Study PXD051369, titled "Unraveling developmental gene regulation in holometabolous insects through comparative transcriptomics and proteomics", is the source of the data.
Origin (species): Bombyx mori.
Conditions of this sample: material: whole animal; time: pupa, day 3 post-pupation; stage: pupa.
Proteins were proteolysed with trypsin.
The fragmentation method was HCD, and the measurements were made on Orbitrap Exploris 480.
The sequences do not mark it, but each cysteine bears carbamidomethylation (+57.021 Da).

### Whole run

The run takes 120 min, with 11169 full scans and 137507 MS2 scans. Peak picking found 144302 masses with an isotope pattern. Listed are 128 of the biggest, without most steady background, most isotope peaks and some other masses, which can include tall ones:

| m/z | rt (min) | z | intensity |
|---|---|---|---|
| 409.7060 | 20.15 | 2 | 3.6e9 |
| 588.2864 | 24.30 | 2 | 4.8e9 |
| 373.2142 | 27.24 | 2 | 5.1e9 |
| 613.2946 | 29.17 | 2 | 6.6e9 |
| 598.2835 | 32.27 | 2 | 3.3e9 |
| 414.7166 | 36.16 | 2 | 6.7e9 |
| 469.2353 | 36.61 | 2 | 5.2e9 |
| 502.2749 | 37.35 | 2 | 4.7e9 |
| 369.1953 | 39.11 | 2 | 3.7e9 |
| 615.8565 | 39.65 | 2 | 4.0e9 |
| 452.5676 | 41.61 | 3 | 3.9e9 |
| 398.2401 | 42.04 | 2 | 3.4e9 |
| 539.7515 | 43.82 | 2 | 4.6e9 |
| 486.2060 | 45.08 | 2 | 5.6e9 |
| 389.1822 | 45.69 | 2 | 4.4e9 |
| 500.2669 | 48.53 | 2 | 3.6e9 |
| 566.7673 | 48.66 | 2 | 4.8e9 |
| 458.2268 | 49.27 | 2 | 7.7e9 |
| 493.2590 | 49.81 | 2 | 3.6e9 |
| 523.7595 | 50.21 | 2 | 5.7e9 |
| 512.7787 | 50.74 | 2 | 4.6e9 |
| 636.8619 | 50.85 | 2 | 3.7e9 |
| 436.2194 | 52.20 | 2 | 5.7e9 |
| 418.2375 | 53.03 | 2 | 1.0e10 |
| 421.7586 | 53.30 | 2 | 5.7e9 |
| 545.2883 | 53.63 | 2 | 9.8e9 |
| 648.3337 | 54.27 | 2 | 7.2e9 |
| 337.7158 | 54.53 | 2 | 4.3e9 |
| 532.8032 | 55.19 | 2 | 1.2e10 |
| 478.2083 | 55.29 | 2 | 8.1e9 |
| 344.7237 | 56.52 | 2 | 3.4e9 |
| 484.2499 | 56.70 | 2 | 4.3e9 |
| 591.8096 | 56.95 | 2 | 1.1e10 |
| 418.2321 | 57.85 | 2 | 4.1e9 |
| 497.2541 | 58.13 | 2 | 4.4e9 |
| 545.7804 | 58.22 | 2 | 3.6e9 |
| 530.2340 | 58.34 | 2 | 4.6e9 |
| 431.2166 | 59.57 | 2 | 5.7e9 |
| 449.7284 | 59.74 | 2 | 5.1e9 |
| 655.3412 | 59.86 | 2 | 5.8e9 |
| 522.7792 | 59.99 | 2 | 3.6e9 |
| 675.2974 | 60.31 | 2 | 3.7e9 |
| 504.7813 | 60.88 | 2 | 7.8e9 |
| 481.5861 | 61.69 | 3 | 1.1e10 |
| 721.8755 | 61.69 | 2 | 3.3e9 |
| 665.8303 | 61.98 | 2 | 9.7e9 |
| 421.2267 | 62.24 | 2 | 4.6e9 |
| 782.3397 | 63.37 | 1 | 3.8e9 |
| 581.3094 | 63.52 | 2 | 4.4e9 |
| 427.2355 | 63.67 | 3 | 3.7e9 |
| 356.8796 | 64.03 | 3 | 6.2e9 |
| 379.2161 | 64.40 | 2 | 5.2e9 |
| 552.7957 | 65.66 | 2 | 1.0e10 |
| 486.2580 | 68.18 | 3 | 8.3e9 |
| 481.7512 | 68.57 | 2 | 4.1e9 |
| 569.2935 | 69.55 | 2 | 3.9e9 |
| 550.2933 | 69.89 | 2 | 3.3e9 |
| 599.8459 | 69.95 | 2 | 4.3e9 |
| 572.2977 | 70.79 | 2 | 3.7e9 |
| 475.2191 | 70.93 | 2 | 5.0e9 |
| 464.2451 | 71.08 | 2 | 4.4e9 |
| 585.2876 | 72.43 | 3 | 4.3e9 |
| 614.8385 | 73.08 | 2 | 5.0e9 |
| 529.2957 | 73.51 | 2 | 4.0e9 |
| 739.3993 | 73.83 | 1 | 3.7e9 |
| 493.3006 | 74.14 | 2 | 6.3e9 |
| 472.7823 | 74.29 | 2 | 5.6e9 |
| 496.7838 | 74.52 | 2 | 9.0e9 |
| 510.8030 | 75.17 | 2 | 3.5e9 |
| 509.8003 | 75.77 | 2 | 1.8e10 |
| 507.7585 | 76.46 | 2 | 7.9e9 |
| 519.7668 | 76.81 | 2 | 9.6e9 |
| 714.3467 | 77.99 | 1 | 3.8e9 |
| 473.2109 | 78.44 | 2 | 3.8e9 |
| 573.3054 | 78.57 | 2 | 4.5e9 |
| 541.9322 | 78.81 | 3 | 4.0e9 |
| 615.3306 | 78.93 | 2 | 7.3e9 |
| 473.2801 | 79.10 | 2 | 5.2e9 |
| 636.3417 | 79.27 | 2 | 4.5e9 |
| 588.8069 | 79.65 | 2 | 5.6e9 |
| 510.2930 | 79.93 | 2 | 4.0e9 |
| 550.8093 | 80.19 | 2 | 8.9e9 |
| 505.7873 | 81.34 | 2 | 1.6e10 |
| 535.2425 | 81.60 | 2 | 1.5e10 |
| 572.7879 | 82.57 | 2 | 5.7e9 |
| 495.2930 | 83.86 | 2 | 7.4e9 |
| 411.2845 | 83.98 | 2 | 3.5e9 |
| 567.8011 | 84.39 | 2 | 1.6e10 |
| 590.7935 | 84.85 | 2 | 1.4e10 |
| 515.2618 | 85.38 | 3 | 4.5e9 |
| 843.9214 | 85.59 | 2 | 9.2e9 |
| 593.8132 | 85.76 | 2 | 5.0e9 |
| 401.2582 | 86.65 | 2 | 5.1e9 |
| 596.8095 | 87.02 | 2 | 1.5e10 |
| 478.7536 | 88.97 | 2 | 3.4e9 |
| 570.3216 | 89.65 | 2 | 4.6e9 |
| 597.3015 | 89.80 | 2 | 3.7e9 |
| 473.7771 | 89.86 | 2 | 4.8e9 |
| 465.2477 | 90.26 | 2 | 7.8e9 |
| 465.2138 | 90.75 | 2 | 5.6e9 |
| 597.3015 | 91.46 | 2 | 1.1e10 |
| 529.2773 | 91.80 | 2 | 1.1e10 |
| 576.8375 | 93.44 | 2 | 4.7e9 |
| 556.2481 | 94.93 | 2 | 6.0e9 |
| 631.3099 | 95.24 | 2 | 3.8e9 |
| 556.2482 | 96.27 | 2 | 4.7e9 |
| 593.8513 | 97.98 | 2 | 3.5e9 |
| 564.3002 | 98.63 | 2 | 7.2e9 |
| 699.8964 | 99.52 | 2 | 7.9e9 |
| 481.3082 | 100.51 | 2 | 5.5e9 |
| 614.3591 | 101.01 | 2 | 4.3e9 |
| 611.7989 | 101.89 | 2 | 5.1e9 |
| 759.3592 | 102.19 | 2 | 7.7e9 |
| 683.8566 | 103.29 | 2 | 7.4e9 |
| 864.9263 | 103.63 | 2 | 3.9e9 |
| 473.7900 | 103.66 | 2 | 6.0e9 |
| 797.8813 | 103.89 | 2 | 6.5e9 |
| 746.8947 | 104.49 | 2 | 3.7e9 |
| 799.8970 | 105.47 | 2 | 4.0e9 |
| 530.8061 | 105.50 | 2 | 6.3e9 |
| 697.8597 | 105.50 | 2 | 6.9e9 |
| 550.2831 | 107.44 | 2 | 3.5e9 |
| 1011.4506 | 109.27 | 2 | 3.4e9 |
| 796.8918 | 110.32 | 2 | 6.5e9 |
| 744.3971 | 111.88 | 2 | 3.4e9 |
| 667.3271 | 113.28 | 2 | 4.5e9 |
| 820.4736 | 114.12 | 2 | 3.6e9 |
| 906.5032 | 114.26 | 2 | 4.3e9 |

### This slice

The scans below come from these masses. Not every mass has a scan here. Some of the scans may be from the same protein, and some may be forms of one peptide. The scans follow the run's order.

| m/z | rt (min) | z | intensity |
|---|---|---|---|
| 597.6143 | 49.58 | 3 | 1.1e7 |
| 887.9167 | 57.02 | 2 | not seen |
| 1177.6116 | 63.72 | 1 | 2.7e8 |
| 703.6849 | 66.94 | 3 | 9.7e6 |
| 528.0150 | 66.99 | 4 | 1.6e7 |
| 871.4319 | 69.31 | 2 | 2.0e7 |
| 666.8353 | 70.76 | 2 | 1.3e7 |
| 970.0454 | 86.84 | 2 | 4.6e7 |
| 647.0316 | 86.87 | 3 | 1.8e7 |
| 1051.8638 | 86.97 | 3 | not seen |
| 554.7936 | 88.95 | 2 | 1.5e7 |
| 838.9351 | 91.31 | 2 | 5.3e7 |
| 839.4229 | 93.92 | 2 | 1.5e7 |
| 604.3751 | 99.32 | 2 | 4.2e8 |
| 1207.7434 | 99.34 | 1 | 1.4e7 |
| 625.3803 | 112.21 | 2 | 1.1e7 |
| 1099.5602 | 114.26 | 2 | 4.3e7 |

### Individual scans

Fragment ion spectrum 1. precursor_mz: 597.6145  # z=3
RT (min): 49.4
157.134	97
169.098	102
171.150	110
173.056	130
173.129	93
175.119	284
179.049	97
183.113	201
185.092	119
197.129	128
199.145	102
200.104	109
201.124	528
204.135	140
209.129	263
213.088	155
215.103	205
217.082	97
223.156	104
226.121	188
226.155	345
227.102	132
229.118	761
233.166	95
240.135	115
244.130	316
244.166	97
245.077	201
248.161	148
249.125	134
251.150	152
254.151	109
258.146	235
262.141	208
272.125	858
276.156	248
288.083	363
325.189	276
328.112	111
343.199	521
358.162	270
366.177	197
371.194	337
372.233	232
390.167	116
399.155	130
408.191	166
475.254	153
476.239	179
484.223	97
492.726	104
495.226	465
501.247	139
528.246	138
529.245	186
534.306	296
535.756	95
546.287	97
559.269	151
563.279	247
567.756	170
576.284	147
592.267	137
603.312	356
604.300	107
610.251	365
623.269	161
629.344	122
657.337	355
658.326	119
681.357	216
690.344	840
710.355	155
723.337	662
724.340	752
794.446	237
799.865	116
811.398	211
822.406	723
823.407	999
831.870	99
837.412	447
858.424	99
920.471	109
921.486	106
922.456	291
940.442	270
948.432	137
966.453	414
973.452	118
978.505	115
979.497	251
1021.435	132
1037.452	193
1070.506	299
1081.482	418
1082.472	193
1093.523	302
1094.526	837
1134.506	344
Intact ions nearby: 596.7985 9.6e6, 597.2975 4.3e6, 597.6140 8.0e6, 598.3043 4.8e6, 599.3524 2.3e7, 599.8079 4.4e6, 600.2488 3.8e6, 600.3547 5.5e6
Peptide: KYDLHPDDAIM(ox)AEEK
Chance of being right: 0.90
Source protein: Adenosine kinase (692855, Q2F635)
Matched peaks:
y2: 276.156
y4: 476.239
y5: 623.269
y9: 1037.452
y10: 1134.506
y10++: 567.756
y14++: 831.870
b5: 657.337
b8++: 492.726
b9++: 528.246
y2-H2O: 258.146
y8-CH4SO: 858.424
y9-CH4SO: 973.452
y10-CH4SO: 1070.506
y10-CH4SO++: 535.756
b3-NH3: 390.167
a5: 629.344
prec-CH4SO+++: 576.284
Probably co-isolated: LDEFSGANVDK (2+), giving b2 229.118, y2 262.141, b3 358.162, y4 475.254, y5 546.287, b5 592.267, y6 603.312, y7 690.344, y8 837.412, y9 966.453, y10 1081.482

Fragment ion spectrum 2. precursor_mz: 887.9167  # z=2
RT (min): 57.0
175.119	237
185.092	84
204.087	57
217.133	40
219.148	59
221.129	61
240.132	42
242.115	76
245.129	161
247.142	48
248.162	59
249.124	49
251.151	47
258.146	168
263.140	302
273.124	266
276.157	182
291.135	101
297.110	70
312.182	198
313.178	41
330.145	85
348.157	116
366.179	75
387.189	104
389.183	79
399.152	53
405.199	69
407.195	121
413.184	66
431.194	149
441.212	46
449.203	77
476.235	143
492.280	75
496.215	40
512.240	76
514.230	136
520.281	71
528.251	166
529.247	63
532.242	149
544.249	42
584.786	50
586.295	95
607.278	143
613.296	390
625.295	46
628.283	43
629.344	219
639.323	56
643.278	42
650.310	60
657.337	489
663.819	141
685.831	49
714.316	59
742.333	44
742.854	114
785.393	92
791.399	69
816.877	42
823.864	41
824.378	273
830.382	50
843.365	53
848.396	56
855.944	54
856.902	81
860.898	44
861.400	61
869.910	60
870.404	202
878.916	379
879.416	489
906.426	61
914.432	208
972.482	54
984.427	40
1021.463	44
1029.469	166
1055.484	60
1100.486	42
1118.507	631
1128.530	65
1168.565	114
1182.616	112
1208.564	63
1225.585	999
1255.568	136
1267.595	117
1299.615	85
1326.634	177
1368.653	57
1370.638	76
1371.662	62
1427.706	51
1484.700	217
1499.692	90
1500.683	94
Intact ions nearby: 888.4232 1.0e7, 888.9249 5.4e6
Compared with scan 1, the neutral mass is about 16.00 Da lighter. The peaks in common include that scan's b5, b9++, y2 and y4. Shifted by that mass, divided by the ion's charge: that scan's y5 to 607.278, y9 to 1021.463, y10 to 1118.507, y14++ to 823.864.
Peptide: KYDLHPDDAIMAEEK
Chance of being right: 0.99
Source protein: Adenosine kinase (692855, Q2F635)
Matched peaks:
y2: 276.157
y3: 405.199
y4: 476.235
y5: 607.278
y7: 791.399
y8: 906.426
y9: 1021.463
y10: 1118.507
y11: 1255.568
y11++: 628.283
y12: 1368.653
y13++: 742.333
y14++: 823.864
b3: 407.195
b4: 520.281
b5: 657.337
b9: 1055.484
b9++: 528.251
b10: 1168.565
b10++: 584.786
b11: 1299.615
b11++: 650.310
b12: 1370.638
b12++: 685.831
b13: 1499.692
y2-H2O: 258.146
y3-H2O: 387.189
y10-H2O: 1100.486
b3-H2O: 389.183
b5-H2O: 639.323
a4: 492.280
a5: 629.344
prec-H2O++: 878.916
prec-NH3++: 879.416
int. DLH: 366.179
int. PDDA: 399.152
int. PDDAI: 512.240
int. PDDAIM: 643.278
b13 M+1: 1500.683

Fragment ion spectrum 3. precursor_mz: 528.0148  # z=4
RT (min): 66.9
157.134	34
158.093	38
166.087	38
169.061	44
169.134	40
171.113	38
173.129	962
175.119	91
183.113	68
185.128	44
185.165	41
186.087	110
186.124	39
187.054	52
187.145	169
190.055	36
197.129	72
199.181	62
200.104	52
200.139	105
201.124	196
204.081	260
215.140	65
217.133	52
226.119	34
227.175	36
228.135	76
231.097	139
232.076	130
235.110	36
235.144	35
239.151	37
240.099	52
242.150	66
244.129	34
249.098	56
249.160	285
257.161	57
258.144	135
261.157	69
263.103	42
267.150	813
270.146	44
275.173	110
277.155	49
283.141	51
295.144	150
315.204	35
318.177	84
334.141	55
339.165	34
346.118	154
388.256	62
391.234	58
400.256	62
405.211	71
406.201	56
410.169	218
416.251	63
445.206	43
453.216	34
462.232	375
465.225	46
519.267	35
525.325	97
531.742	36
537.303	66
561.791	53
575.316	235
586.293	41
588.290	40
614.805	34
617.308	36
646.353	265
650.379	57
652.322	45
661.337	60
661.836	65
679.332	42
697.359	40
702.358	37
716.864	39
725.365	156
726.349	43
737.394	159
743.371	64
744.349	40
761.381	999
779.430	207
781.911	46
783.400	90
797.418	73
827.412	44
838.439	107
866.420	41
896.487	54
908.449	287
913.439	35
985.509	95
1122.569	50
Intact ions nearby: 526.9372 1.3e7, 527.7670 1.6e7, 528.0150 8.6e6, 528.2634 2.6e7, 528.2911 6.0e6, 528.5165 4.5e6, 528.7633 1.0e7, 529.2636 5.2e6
Peptide: SLCANLGAAQHFTPDHLQK at M+1
Chance of being right: 0.98
Source protein: Adenosine kinase (692855, Q2F635)
Matched peaks:
y2: 275.173
y3: 388.256
y6: 737.394
y7: 838.439
y8: 985.509
y9: 1122.569
y9++: 561.791
y11++: 661.337
y13++: 725.365
y14++: 781.911
b2: 201.124
y2-H2O: 257.161
y2-NH3: 258.144
y10-NH3++: 617.308
b2-H2O: 183.113
b14-NH3++: 726.349
a2: 173.129
int. GAA: 200.104
int. LGA: 242.150
int. CAN: 346.118
y11++ M+1: 661.836

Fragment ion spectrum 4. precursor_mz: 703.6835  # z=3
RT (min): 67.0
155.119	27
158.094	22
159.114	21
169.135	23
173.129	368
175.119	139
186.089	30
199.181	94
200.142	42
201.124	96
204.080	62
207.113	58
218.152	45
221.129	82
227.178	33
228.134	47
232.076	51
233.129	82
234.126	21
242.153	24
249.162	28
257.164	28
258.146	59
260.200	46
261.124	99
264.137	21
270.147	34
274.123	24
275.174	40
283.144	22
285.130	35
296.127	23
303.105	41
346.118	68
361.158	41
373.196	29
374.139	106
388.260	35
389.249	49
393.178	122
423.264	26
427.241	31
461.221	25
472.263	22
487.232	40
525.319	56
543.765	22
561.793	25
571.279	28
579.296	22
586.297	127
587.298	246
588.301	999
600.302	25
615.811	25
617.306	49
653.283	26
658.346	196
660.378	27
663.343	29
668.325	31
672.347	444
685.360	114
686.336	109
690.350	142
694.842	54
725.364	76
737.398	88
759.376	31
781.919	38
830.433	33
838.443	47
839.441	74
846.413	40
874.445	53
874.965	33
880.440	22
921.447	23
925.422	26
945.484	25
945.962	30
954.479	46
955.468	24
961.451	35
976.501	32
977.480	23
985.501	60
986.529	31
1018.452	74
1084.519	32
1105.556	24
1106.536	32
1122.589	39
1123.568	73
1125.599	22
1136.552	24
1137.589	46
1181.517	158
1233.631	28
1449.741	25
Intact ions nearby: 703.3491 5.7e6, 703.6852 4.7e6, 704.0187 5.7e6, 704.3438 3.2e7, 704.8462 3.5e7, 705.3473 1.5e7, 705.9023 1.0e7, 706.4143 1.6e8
Peptide: SLCANLGAAQHFTPDHLQK at M+1
Chance of being right: 0.99
Source protein: Adenosine kinase (692855, Q2F635)
Matched peaks:
y2: 275.174
y3: 388.260
y4: 525.319
y6: 737.398
y7: 838.443
y8: 985.501
y9: 1122.589
y9++: 561.793
y13: 1449.741
y13++: 725.364
y14++: 781.919
y16++: 874.445
y17++: 954.479
b2: 201.124
b3: 361.158
b13++: 686.336
y2-H2O: 257.164
y2-NH3: 258.146
y9-NH3: 1105.556
y10-NH3: 1233.631
y10-NH3++: 617.306
y15-NH3++: 830.433
y17-H2O++: 945.484
y17-NH3++: 945.962
b11-NH3: 1106.536
a2: 173.129
int. LGA: 242.153
y7 M+1: 839.441

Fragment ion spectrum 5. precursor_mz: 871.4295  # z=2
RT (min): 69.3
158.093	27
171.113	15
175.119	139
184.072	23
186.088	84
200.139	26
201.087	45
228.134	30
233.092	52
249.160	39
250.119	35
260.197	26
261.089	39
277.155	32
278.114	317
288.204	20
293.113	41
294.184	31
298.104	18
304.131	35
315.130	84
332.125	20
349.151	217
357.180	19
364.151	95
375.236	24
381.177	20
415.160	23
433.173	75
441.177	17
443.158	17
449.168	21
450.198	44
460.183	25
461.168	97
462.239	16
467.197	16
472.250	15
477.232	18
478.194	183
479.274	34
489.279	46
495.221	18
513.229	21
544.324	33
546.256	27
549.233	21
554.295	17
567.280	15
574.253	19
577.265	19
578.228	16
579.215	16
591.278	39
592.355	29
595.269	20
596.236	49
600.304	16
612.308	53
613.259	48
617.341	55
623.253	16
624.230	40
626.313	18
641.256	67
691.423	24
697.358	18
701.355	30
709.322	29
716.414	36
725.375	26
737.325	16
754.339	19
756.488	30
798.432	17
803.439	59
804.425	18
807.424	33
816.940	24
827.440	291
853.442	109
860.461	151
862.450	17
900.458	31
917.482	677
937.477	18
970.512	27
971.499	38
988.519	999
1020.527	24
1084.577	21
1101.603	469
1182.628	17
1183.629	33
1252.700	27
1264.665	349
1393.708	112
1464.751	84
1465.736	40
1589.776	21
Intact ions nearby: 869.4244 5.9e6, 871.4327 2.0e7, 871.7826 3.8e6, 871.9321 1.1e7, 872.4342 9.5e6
Peptide: YNAEYIAGGSVQNSLR
Chance of being right: 0.99
Source protein: Adenosine kinase (692855, Q2F635)
Matched peaks:
y1: 175.119
y2: 288.204
y3: 375.236
y4: 489.279
y5: 617.341
y7: 803.439
y8: 860.461
y9: 917.482
y10: 988.519
y11: 1101.603
y12: 1264.665
y13: 1393.708
y13++: 697.358
y14: 1464.751
b2: 278.114
b3: 349.151
b4: 478.194
b5: 641.256
b6: 754.339
y1-NH3: 158.093
y4-NH3: 472.250
y9-NH3: 900.458
y10-H2O: 970.512
y10-NH3: 971.499
y11-NH3: 1084.577
b2-NH3: 261.089
b3-NH3: 332.125
b4-H2O: 460.183
b4-NH3: 461.168
b5-H2O: 623.253
b5-NH3: 624.230
a2: 250.119
a4: 450.198
a5: 613.259
int. NA: 186.088
int. VQ-CO: 200.139
int. AE: 201.087
int. VQ: 228.134
int. YI-CO: 249.160
int. YI: 277.155
int. EY: 293.113
int. NAE: 315.130
int. AEY: 364.151
int. AEYI: 477.232

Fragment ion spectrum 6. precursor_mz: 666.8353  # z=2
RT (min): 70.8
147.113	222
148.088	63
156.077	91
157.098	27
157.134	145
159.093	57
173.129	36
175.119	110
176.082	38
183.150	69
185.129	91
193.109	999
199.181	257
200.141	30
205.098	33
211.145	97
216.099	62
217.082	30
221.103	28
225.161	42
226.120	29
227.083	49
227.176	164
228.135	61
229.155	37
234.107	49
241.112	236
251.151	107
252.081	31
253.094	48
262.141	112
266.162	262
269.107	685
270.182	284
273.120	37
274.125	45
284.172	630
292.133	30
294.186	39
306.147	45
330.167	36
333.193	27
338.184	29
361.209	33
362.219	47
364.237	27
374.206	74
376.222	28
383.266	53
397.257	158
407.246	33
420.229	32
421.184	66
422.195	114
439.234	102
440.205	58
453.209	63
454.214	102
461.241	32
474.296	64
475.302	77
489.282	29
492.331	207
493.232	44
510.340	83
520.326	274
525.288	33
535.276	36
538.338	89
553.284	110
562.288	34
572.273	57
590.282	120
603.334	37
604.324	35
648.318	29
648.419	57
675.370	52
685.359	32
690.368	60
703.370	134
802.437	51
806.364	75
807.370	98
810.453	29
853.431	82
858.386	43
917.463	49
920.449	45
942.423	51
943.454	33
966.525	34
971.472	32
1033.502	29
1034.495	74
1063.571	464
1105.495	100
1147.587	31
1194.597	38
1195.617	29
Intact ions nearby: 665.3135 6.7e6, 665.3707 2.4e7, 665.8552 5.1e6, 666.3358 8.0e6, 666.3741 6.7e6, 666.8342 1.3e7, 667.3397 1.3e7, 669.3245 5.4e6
Peptide: HMPLYSELVDK at M+1
Chance of being right: 0.90
Source protein: Adenosine kinase (692855, Q2F635)
Matched peaks:
y1: 147.113
y2: 262.141
y3: 361.209
y4: 474.296
y5: 603.334
y6: 690.368
y7: 853.431
y8: 966.525
y9: 1063.571
y10: 1194.597
b2: 269.107
b7: 858.386
b8: 971.472
b4-H2O: 461.241
a2: 241.112
int. SEL: 330.167
int. PLY: 374.206
int. LYSE: 493.232
int. PLYSE: 590.282
int. PLYSEL: 703.370

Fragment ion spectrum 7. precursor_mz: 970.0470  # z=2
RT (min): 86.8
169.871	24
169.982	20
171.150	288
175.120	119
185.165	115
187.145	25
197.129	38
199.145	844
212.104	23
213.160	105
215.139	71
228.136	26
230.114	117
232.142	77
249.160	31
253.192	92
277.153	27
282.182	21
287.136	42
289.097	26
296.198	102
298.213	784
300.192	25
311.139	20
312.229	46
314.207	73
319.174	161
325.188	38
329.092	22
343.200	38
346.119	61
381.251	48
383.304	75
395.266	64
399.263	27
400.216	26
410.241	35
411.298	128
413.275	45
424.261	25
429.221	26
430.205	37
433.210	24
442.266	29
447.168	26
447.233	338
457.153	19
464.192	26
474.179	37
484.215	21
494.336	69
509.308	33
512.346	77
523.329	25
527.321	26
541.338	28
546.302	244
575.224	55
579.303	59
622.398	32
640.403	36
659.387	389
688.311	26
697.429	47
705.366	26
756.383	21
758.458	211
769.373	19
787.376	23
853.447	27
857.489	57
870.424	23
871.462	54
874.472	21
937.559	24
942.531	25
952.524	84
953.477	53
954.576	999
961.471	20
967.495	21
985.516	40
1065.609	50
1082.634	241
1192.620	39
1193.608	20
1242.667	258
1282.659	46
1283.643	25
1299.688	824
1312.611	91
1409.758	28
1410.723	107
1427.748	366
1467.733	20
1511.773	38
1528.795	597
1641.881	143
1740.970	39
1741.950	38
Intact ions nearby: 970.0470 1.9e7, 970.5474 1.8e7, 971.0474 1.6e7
Peptide: VVVITQGCQPVVLVQSGR
Chance of being right: 0.99
Source protein: Adenosine kinase (692855, Q2F635)
Matched peaks:
y1: 175.120
y2: 232.142
y3: 319.174
y4: 447.233
y5: 546.302
y6: 659.387
y7: 758.458
y9: 954.576
y10: 1082.634
y11: 1242.667
y12: 1299.688
y13: 1427.748
y14: 1528.795
y15: 1641.881
b2: 199.145
b3: 298.213
b4: 411.298
b5: 512.346
b6: 640.403
b7: 697.429
b9: 985.516
y4-H2O: 429.221
y4-NH3: 430.205
y10-NH3: 1065.609
y12-NH3: 1282.659
y13-NH3: 1410.723
y13-H2O++: 705.366
y14-NH3: 1511.773
y14-NH3++: 756.383
b5-H2O: 494.336
b6-H2O: 622.398
a2: 171.150
a4: 383.304
int. VI-CO: 185.165
int. IT-CO: 187.145
int. PV: 197.129
int. TQ-H2O: 212.104
int. VI: 213.160
int. IT: 215.139
int. VQ: 228.136
int. TQ: 230.114
int. TQG: 287.136
int. CQ: 289.097
int. PVV: 296.198
int. VVI: 312.229
int. VIT: 314.207
int. QPV: 325.188
int. ITQ: 343.200
int. QGC: 346.119
int. VVIT: 413.275
int. VITQ: 442.266
int. TQGC: 447.168
int. QGCQ: 474.179

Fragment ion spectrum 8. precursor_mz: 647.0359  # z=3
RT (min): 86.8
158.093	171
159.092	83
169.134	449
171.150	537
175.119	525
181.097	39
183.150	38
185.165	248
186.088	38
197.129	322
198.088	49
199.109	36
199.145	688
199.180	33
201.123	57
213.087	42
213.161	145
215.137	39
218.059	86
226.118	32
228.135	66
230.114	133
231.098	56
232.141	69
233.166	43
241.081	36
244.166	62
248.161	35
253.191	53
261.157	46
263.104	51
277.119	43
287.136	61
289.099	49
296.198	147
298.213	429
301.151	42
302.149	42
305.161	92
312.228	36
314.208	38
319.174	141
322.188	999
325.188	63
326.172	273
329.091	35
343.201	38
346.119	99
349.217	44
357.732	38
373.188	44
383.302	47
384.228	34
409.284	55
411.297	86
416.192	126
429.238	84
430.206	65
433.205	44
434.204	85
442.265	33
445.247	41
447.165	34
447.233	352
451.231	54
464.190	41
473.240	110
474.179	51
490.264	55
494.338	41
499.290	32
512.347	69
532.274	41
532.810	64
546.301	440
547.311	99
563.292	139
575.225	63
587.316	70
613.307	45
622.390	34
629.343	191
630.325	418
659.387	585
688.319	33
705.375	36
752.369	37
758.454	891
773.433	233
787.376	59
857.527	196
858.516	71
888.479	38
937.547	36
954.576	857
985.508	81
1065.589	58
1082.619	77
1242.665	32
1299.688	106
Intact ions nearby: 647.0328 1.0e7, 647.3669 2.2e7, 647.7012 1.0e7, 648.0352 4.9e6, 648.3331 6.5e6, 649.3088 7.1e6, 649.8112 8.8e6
Same neutral mass as scan 7, in a different charge state and at about the same time. Shared peaks include that scan's y3, y4, y5, y6, y7, y9, y11 and y12.
Peptide: VVVITQGCQPVVLVQSGR
Chance of being right: 0.90
Source protein: Adenosine kinase (692855, Q2F635)
Matched peaks:
y1: 175.119
y2: 232.141
y3: 319.174
y4: 447.233
y5: 546.301
y6: 659.387
y7: 758.454
y8: 857.527
y9: 954.576
y11: 1242.665
y12: 1299.688
b2: 199.145
b3: 298.213
b4: 411.297
b5: 512.347
b9: 985.508
y1-NH3: 158.093
y3-NH3: 302.149
y4-NH3: 430.206
y9-NH3: 937.547
y10-H2O++: 532.810
y13-H2O++: 705.375
b5-H2O: 494.338
b6-H2O: 622.390
a2: 171.150
a4: 383.302
int. PV-CO: 169.134
int. VI-CO: 185.165
int. QG: 186.088
int. PV: 197.129
int. VI: 213.161
int. IT: 215.137
int. GC: 218.059
int. QP: 226.118
int. VQ: 228.135
int. TQ: 230.114
int. TQG: 287.136
int. CQ: 289.099
int. PVV: 296.198
int. VVI: 312.228
int. VIT: 314.208
int. QPV: 325.188
int. ITQ: 343.201
int. QGC: 346.119
int. PVVL: 409.284
int. VITQ: 442.265
int. TQGC: 447.165
int. QGCQ: 474.179

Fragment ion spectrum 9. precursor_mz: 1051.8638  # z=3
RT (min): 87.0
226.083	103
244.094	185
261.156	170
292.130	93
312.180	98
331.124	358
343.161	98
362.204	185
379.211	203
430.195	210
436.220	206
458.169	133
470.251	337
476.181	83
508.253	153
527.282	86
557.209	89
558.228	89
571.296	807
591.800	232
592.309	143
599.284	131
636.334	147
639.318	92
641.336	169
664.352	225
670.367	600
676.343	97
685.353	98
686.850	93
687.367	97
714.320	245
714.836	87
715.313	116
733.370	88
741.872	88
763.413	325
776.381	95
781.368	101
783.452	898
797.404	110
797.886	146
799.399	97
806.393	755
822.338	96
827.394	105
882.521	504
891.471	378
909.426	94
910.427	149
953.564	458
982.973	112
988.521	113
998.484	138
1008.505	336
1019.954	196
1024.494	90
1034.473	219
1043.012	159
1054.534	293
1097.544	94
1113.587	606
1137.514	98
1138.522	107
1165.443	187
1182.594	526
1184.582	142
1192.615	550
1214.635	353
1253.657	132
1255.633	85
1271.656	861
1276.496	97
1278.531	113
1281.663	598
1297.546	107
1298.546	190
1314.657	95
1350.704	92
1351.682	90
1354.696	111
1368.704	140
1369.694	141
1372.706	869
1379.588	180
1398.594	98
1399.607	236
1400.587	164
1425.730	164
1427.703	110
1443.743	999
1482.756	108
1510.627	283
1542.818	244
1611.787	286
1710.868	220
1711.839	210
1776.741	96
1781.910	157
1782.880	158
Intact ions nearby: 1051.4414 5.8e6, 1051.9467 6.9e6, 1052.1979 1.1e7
Peptide: AIADGVHVQYQVSNEVATGTCAVLVTGTHR
Chance of being right: 0.99
Source protein: Adenosine kinase (692855, Q2F635)
Matched peaks:
y2: 312.180
y4: 470.251
y5: 571.296
y6: 670.367
y7: 783.452
y8: 882.521
y9: 953.564
y10: 1113.587
y11: 1214.635
y12: 1271.656
y12++: 636.334
y13: 1372.706
y13++: 686.850
y14: 1443.743
y15: 1542.818
b6: 527.282
b7: 664.352
b8: 763.413
b9: 891.471
b10: 1054.534
b11: 1182.594
b11++: 591.800
b12: 1281.663
b12++: 641.336
b13: 1368.704
b14: 1482.756
b14++: 741.872
b15: 1611.787
b15++: 806.393
b16: 1710.868
b17: 1781.910
y12-H2O: 1253.657
y13-H2O: 1354.696
y14-H2O: 1425.730
b13-H2O: 1350.704
b13-NH3: 1351.682
b13-NH3++: 676.343
b14-NH3++: 733.370
b15-NH3++: 797.886
int. NE-H2O: 226.083
int. NE: 244.094
int. QY: 292.130
int. SNE: 331.124
int. NEV: 343.161
int. VSNE: 430.195

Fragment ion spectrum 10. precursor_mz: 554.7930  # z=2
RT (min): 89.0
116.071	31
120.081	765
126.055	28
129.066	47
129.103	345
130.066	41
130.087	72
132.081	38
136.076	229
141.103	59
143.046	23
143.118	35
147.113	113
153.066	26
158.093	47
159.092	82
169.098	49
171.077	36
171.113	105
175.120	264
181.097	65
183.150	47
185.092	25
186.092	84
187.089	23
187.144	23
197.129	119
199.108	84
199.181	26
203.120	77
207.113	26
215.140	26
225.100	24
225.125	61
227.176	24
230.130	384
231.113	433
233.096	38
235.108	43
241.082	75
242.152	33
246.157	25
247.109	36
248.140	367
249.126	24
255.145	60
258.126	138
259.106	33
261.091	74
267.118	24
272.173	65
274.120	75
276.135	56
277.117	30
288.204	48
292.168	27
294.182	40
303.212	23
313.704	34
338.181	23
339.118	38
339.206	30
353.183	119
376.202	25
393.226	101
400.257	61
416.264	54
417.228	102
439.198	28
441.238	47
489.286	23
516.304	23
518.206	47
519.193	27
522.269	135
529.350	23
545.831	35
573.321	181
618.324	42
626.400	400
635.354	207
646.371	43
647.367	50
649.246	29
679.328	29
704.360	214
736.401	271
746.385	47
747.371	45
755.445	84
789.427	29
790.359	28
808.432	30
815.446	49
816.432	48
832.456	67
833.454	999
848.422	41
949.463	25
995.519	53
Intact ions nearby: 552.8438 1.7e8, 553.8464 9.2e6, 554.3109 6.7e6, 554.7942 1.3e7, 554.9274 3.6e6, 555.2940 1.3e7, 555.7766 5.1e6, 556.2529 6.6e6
Peptide: QFPTLEFAR
Chance of being right: 0.99
Source protein: Thymidylate synthase (692978, Q2F5K5)
Matched peaks:
y1: 175.120
y2: 246.157
y3: 393.226
y4: 522.269
y5: 635.354
y6: 736.401
y7: 833.454
y7++: 417.228
b2: 276.135
y1-NH3: 158.093
y3-NH3: 376.202
y5-NH3: 618.324
y7-H2O: 815.446
y7-NH3: 816.432
b2-H2O: 258.126
b2-NH3: 259.106
a2: 248.140
int. PTLE: 441.238
imm(F): 120.081

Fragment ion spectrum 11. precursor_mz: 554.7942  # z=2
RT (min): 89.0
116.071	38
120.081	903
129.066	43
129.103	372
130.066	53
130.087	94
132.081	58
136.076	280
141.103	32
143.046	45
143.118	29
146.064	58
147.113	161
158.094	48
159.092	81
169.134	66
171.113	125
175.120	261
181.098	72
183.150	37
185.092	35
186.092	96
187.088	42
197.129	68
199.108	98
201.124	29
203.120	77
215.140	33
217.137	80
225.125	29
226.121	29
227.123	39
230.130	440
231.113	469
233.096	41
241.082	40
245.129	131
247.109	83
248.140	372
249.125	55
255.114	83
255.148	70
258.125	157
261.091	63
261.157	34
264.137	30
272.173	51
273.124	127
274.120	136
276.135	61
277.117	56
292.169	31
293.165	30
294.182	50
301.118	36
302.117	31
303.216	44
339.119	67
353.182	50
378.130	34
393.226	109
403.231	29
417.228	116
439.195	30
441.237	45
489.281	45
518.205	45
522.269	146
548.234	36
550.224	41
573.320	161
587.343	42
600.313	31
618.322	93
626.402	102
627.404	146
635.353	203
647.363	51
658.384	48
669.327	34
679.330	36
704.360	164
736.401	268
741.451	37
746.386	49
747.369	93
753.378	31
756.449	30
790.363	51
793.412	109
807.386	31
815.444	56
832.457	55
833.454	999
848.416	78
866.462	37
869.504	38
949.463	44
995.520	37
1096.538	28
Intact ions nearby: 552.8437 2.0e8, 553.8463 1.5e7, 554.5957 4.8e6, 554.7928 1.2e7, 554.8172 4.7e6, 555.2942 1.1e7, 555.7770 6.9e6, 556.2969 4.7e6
The same precursor as scan 10 and at about the same time. Recurring here: scan 10's b2, y1, y3, y4, y5, y6, y7 and y7++.
Peptide: QFPTLEFAR
Chance of being right: 0.99
Source protein: Thymidylate synthase (692978, Q2F5K5)
Matched peaks:
y1: 175.120
y3: 393.226
y4: 522.269
y5: 635.353
y6: 736.401
y7: 833.454
y7++: 417.228
b2: 276.135
y1-NH3: 158.094
y5-NH3: 618.322
y7-H2O: 815.444
b2-H2O: 258.125
a2: 248.140
int. PTLE: 441.237
imm(F): 120.081

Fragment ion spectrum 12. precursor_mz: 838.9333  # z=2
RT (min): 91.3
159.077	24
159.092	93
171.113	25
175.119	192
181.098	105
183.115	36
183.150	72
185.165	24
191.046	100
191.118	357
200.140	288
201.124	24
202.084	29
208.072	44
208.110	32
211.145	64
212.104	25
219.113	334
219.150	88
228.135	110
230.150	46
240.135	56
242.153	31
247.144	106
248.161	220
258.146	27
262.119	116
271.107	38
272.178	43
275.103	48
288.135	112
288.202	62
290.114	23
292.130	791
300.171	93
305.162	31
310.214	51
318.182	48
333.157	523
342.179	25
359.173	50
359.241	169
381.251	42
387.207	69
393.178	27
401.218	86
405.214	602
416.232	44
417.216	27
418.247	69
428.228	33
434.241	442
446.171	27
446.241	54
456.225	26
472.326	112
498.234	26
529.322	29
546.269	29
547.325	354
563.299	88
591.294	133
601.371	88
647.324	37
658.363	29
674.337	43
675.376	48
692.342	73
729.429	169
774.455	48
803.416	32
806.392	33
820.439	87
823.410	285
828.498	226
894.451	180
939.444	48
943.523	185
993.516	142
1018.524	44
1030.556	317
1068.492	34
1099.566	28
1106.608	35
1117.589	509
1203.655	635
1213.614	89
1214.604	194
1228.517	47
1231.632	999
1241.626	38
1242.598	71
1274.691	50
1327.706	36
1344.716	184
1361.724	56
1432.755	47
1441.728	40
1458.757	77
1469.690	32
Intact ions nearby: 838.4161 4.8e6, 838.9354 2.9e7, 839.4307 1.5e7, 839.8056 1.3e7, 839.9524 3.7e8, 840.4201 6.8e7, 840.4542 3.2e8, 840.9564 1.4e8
Peptide: AFNINSSDVQEIALR
Chance of being right: 0.99
Source protein: Adenosine kinase (692855, Q2F635)
Matched peaks:
y1: 175.119
y2: 288.202
y3: 359.241
y4: 472.326
y5: 601.371
y6: 729.429
y7: 828.498
y8: 943.523
y9: 1030.556
y10: 1117.589
y11: 1231.632
y12: 1344.716
y13: 1458.757
y14++: 803.416
b2: 219.113
b3: 333.157
b4: 446.241
y11-H2O: 1213.614
y11-NH3: 1214.604
y13-NH3: 1441.728
b4-H2O: 428.228
a2: 191.118
a3: 305.162
a4: 418.247
int. NI-CO: 200.140
int. NS: 202.084
int. NI: 228.135
int. FN: 262.119
int. NIN: 342.179

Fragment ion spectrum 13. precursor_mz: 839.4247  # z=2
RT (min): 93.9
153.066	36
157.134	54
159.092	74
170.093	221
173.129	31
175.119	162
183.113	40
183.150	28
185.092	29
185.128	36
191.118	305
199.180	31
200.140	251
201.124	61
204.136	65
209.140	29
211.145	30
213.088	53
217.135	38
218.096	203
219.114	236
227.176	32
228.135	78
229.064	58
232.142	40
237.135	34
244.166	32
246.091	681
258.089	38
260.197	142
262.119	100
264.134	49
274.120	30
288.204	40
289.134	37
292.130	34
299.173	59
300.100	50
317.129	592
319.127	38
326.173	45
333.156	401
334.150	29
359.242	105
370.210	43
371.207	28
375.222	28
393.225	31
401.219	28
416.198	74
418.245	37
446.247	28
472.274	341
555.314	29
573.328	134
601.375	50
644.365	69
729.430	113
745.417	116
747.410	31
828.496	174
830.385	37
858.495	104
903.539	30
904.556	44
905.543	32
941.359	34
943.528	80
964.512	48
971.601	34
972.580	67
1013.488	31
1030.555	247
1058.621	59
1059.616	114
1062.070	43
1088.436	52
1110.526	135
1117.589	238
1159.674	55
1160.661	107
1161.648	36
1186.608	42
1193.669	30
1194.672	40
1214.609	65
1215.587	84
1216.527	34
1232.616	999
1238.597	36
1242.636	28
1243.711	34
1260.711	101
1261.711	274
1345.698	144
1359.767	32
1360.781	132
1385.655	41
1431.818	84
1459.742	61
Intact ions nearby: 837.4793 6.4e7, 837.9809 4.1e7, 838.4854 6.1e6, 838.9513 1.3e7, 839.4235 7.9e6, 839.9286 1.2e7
Relative to scan 12, the neutral mass is about 0.98 Da heavier. The peaks in common include scan 12's y2, y3, y5, y6, y7, y8, y9 and y10. Moved by the same mass: that scan's y11 to 1232.616, y12 to 1345.698, y13 to 1459.742.
Peptide: AFNIN(deam)SSDVQEIALR
Chance of being right: 0.99
Source protein: Adenosine kinase (692855, Q2F635)
Matched peaks:
y1: 175.119
y2: 288.204
y3: 359.242
y5: 601.375
y6: 729.430
y7: 828.496
y8: 943.528
y9: 1030.555
y10: 1117.589
y11: 1232.616
y12: 1345.698
y13: 1459.742
b2: 219.114
b3: 333.156
b4: 446.247
y11-H2O: 1214.609
y11-NH3: 1215.587
a2: 191.118
a4: 418.245

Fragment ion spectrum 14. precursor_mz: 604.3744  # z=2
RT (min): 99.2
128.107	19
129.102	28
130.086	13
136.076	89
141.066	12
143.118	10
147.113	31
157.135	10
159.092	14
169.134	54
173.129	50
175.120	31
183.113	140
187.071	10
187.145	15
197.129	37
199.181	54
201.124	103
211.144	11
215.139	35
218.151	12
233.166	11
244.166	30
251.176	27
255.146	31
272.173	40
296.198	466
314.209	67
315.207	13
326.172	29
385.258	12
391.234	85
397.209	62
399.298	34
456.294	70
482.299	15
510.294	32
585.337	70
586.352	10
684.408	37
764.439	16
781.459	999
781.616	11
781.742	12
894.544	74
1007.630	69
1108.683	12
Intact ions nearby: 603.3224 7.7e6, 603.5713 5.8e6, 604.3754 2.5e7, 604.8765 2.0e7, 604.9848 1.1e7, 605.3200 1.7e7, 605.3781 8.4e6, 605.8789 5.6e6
Peptide: VTLIPVEALPR
Chance of being right: 0.99
Source protein: Adenosine kinase (692855, Q2F635)
Matched peaks:
y1: 175.120
y2: 272.173
y3: 385.258
y4: 456.294
y5: 585.337
y6: 684.408
y7: 781.459
y7++: 391.234
y8: 894.544
y9: 1007.630
y10: 1108.683
b2: 201.124
b3: 314.209
y2-NH3: 255.146
y7-NH3: 764.439
b2-H2O: 183.113
b3-H2O: 296.198
a2: 173.129
int. PV-CO: 169.134
int. TL-CO: 187.145
int. PV: 197.129
int. IP: 211.144
int. TL: 215.139
int. PVE: 326.172
int. PVEA: 397.209
int. PVEAL: 510.294

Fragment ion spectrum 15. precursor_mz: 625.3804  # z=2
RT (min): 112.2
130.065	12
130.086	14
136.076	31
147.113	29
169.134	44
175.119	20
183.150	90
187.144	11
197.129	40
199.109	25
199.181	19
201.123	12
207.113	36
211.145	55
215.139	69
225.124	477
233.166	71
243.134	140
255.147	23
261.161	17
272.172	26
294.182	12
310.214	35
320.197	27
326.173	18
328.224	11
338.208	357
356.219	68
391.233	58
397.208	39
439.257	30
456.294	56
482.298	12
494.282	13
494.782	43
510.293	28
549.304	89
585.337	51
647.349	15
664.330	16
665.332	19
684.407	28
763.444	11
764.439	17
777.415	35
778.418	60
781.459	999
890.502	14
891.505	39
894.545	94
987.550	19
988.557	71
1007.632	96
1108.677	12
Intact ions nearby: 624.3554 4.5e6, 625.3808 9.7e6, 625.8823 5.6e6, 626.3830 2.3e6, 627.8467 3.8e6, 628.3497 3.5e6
Against scan 14, the neutral mass is about 42.01 Da heavier. The peaks in common include that scan's y4, y5, y6, y7, y7++, y8, y9 and y10. Shifted by that mass: scan 14's b2 to 243.134, b3 to 356.219.
Peptide: (ac)-VTLIPVEALPR
Chance of being right: 0.90
Source protein: Adenosine kinase (692855, Q2F635)
Matched peaks:
y1: 175.119
y2: 272.172
y4: 456.294
y5: 585.337
y6: 684.407
y7: 781.459
y7++: 391.233
y8: 894.545
y9: 1007.632
y10: 1108.677
b2: 243.134
b3: 356.219
y2-NH3: 255.147
y7-H2O: 763.444
y7-NH3: 764.439
y8-NH3++: 439.257
b2-H2O: 225.124
b3-H2O: 338.208
a2: 215.139
a3: 328.224
int. PV-CO: 169.134
int. IP-CO: 183.150
int. PV: 197.129
int. IP: 211.145
int. IPV: 310.214
int. PVE: 326.173
int. PVEA: 397.208
int. PVEAL: 510.293

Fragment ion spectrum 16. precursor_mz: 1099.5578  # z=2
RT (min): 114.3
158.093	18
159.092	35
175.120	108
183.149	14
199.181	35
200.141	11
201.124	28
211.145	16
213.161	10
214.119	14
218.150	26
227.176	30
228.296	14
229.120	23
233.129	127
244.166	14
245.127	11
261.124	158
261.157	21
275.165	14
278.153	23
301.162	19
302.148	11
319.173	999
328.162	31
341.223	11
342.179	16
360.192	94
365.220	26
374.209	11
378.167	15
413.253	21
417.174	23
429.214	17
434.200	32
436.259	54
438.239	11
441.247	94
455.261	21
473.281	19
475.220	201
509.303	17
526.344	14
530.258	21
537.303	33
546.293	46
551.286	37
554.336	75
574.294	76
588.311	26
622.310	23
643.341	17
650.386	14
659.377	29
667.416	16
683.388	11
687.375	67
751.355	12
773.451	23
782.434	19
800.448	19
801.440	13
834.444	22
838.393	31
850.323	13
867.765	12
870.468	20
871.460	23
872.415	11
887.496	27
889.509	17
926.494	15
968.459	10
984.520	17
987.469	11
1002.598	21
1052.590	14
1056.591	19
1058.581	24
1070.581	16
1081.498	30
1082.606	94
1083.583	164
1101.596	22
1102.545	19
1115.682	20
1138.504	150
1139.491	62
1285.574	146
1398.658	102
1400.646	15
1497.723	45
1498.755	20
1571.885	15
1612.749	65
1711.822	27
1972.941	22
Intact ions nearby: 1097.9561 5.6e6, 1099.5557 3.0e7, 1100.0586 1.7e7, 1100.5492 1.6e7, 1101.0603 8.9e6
Peptide: LLPYVDVLFGNESEADAFAK
Chance of being right: 0.99
Source protein: Adenosine kinase (692855, Q2F635)
Matched peaks:
y2: 218.150
y3: 365.220
y4: 436.259
y5: 551.286
y7: 751.355
y8: 838.393
y10: 1081.498
y11: 1138.504
y12: 1285.574
y13: 1398.658
y14: 1497.723
y15: 1612.749
y16: 1711.822
b2: 227.176
b7: 800.448
y2-H2O: 200.141
y2-NH3: 201.124
b6-H2O: 683.388
b7-H2O: 782.434
a2: 199.181
int. PYV: 360.192
int. LPY: 374.209
int. YVD: 378.167
int. LPYV: 473.281
int. PYVD: 475.220
int. PYVDVL: 687.375

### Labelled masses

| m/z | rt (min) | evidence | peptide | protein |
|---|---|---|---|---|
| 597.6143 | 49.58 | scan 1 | KYDLHPDDAIM(ox)AEEK | Adenosine kinase (Q2F635) |
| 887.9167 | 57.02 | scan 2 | KYDLHPDDAIMAEEK | Adenosine kinase (Q2F635) |
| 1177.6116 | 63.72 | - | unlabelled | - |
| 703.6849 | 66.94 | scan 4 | SLCANLGAAQHFTPDHLQK at M+1 | Adenosine kinase (Q2F635) |
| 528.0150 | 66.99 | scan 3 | SLCANLGAAQHFTPDHLQK at M+1 | Adenosine kinase (Q2F635) |
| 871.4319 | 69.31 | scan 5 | YNAEYIAGGSVQNSLR | Adenosine kinase (Q2F635) |
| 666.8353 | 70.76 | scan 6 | HMPLYSELVDK at M+1 | Adenosine kinase (Q2F635) |
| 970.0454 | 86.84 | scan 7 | VVVITQGCQPVVLVQSGR | Adenosine kinase (Q2F635) |
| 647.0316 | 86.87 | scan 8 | VVVITQGCQPVVLVQSGR | Adenosine kinase (Q2F635) |
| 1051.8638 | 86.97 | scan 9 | AIADGVHVQYQVSNEVATGTCAVLVTGTHR | Adenosine kinase (Q2F635) |
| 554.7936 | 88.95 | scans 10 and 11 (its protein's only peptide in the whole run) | QFPTLEFAR | Thymidylate synthase (Q2F5K5) (rests on one peptide) |
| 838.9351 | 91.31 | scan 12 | AFNINSSDVQEIALR | Adenosine kinase (Q2F635) |
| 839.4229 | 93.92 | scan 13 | AFNIN(deam)SSDVQEIALR | Adenosine kinase (Q2F635) |
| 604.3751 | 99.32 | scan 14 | VTLIPVEALPR | Adenosine kinase (Q2F635) |
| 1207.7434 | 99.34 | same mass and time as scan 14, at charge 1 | VTLIPVEALPR | Adenosine kinase (Q2F635) |
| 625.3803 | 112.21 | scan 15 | (ac)-VTLIPVEALPR | Adenosine kinase (Q2F635) |
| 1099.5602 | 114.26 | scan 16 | LLPYVDVLFGNESEADAFAK | Adenosine kinase (Q2F635) |

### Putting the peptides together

- Scans 1, 2, 3, 4, 5, 6, 7, 8, 9, 12, 13, 14, 15 and 16: 9 peptides of Adenosine kinase (692855, Q2F635). These scans cover residues 35-76, 107-155, 216-250 and 264-292 of its 349 residues.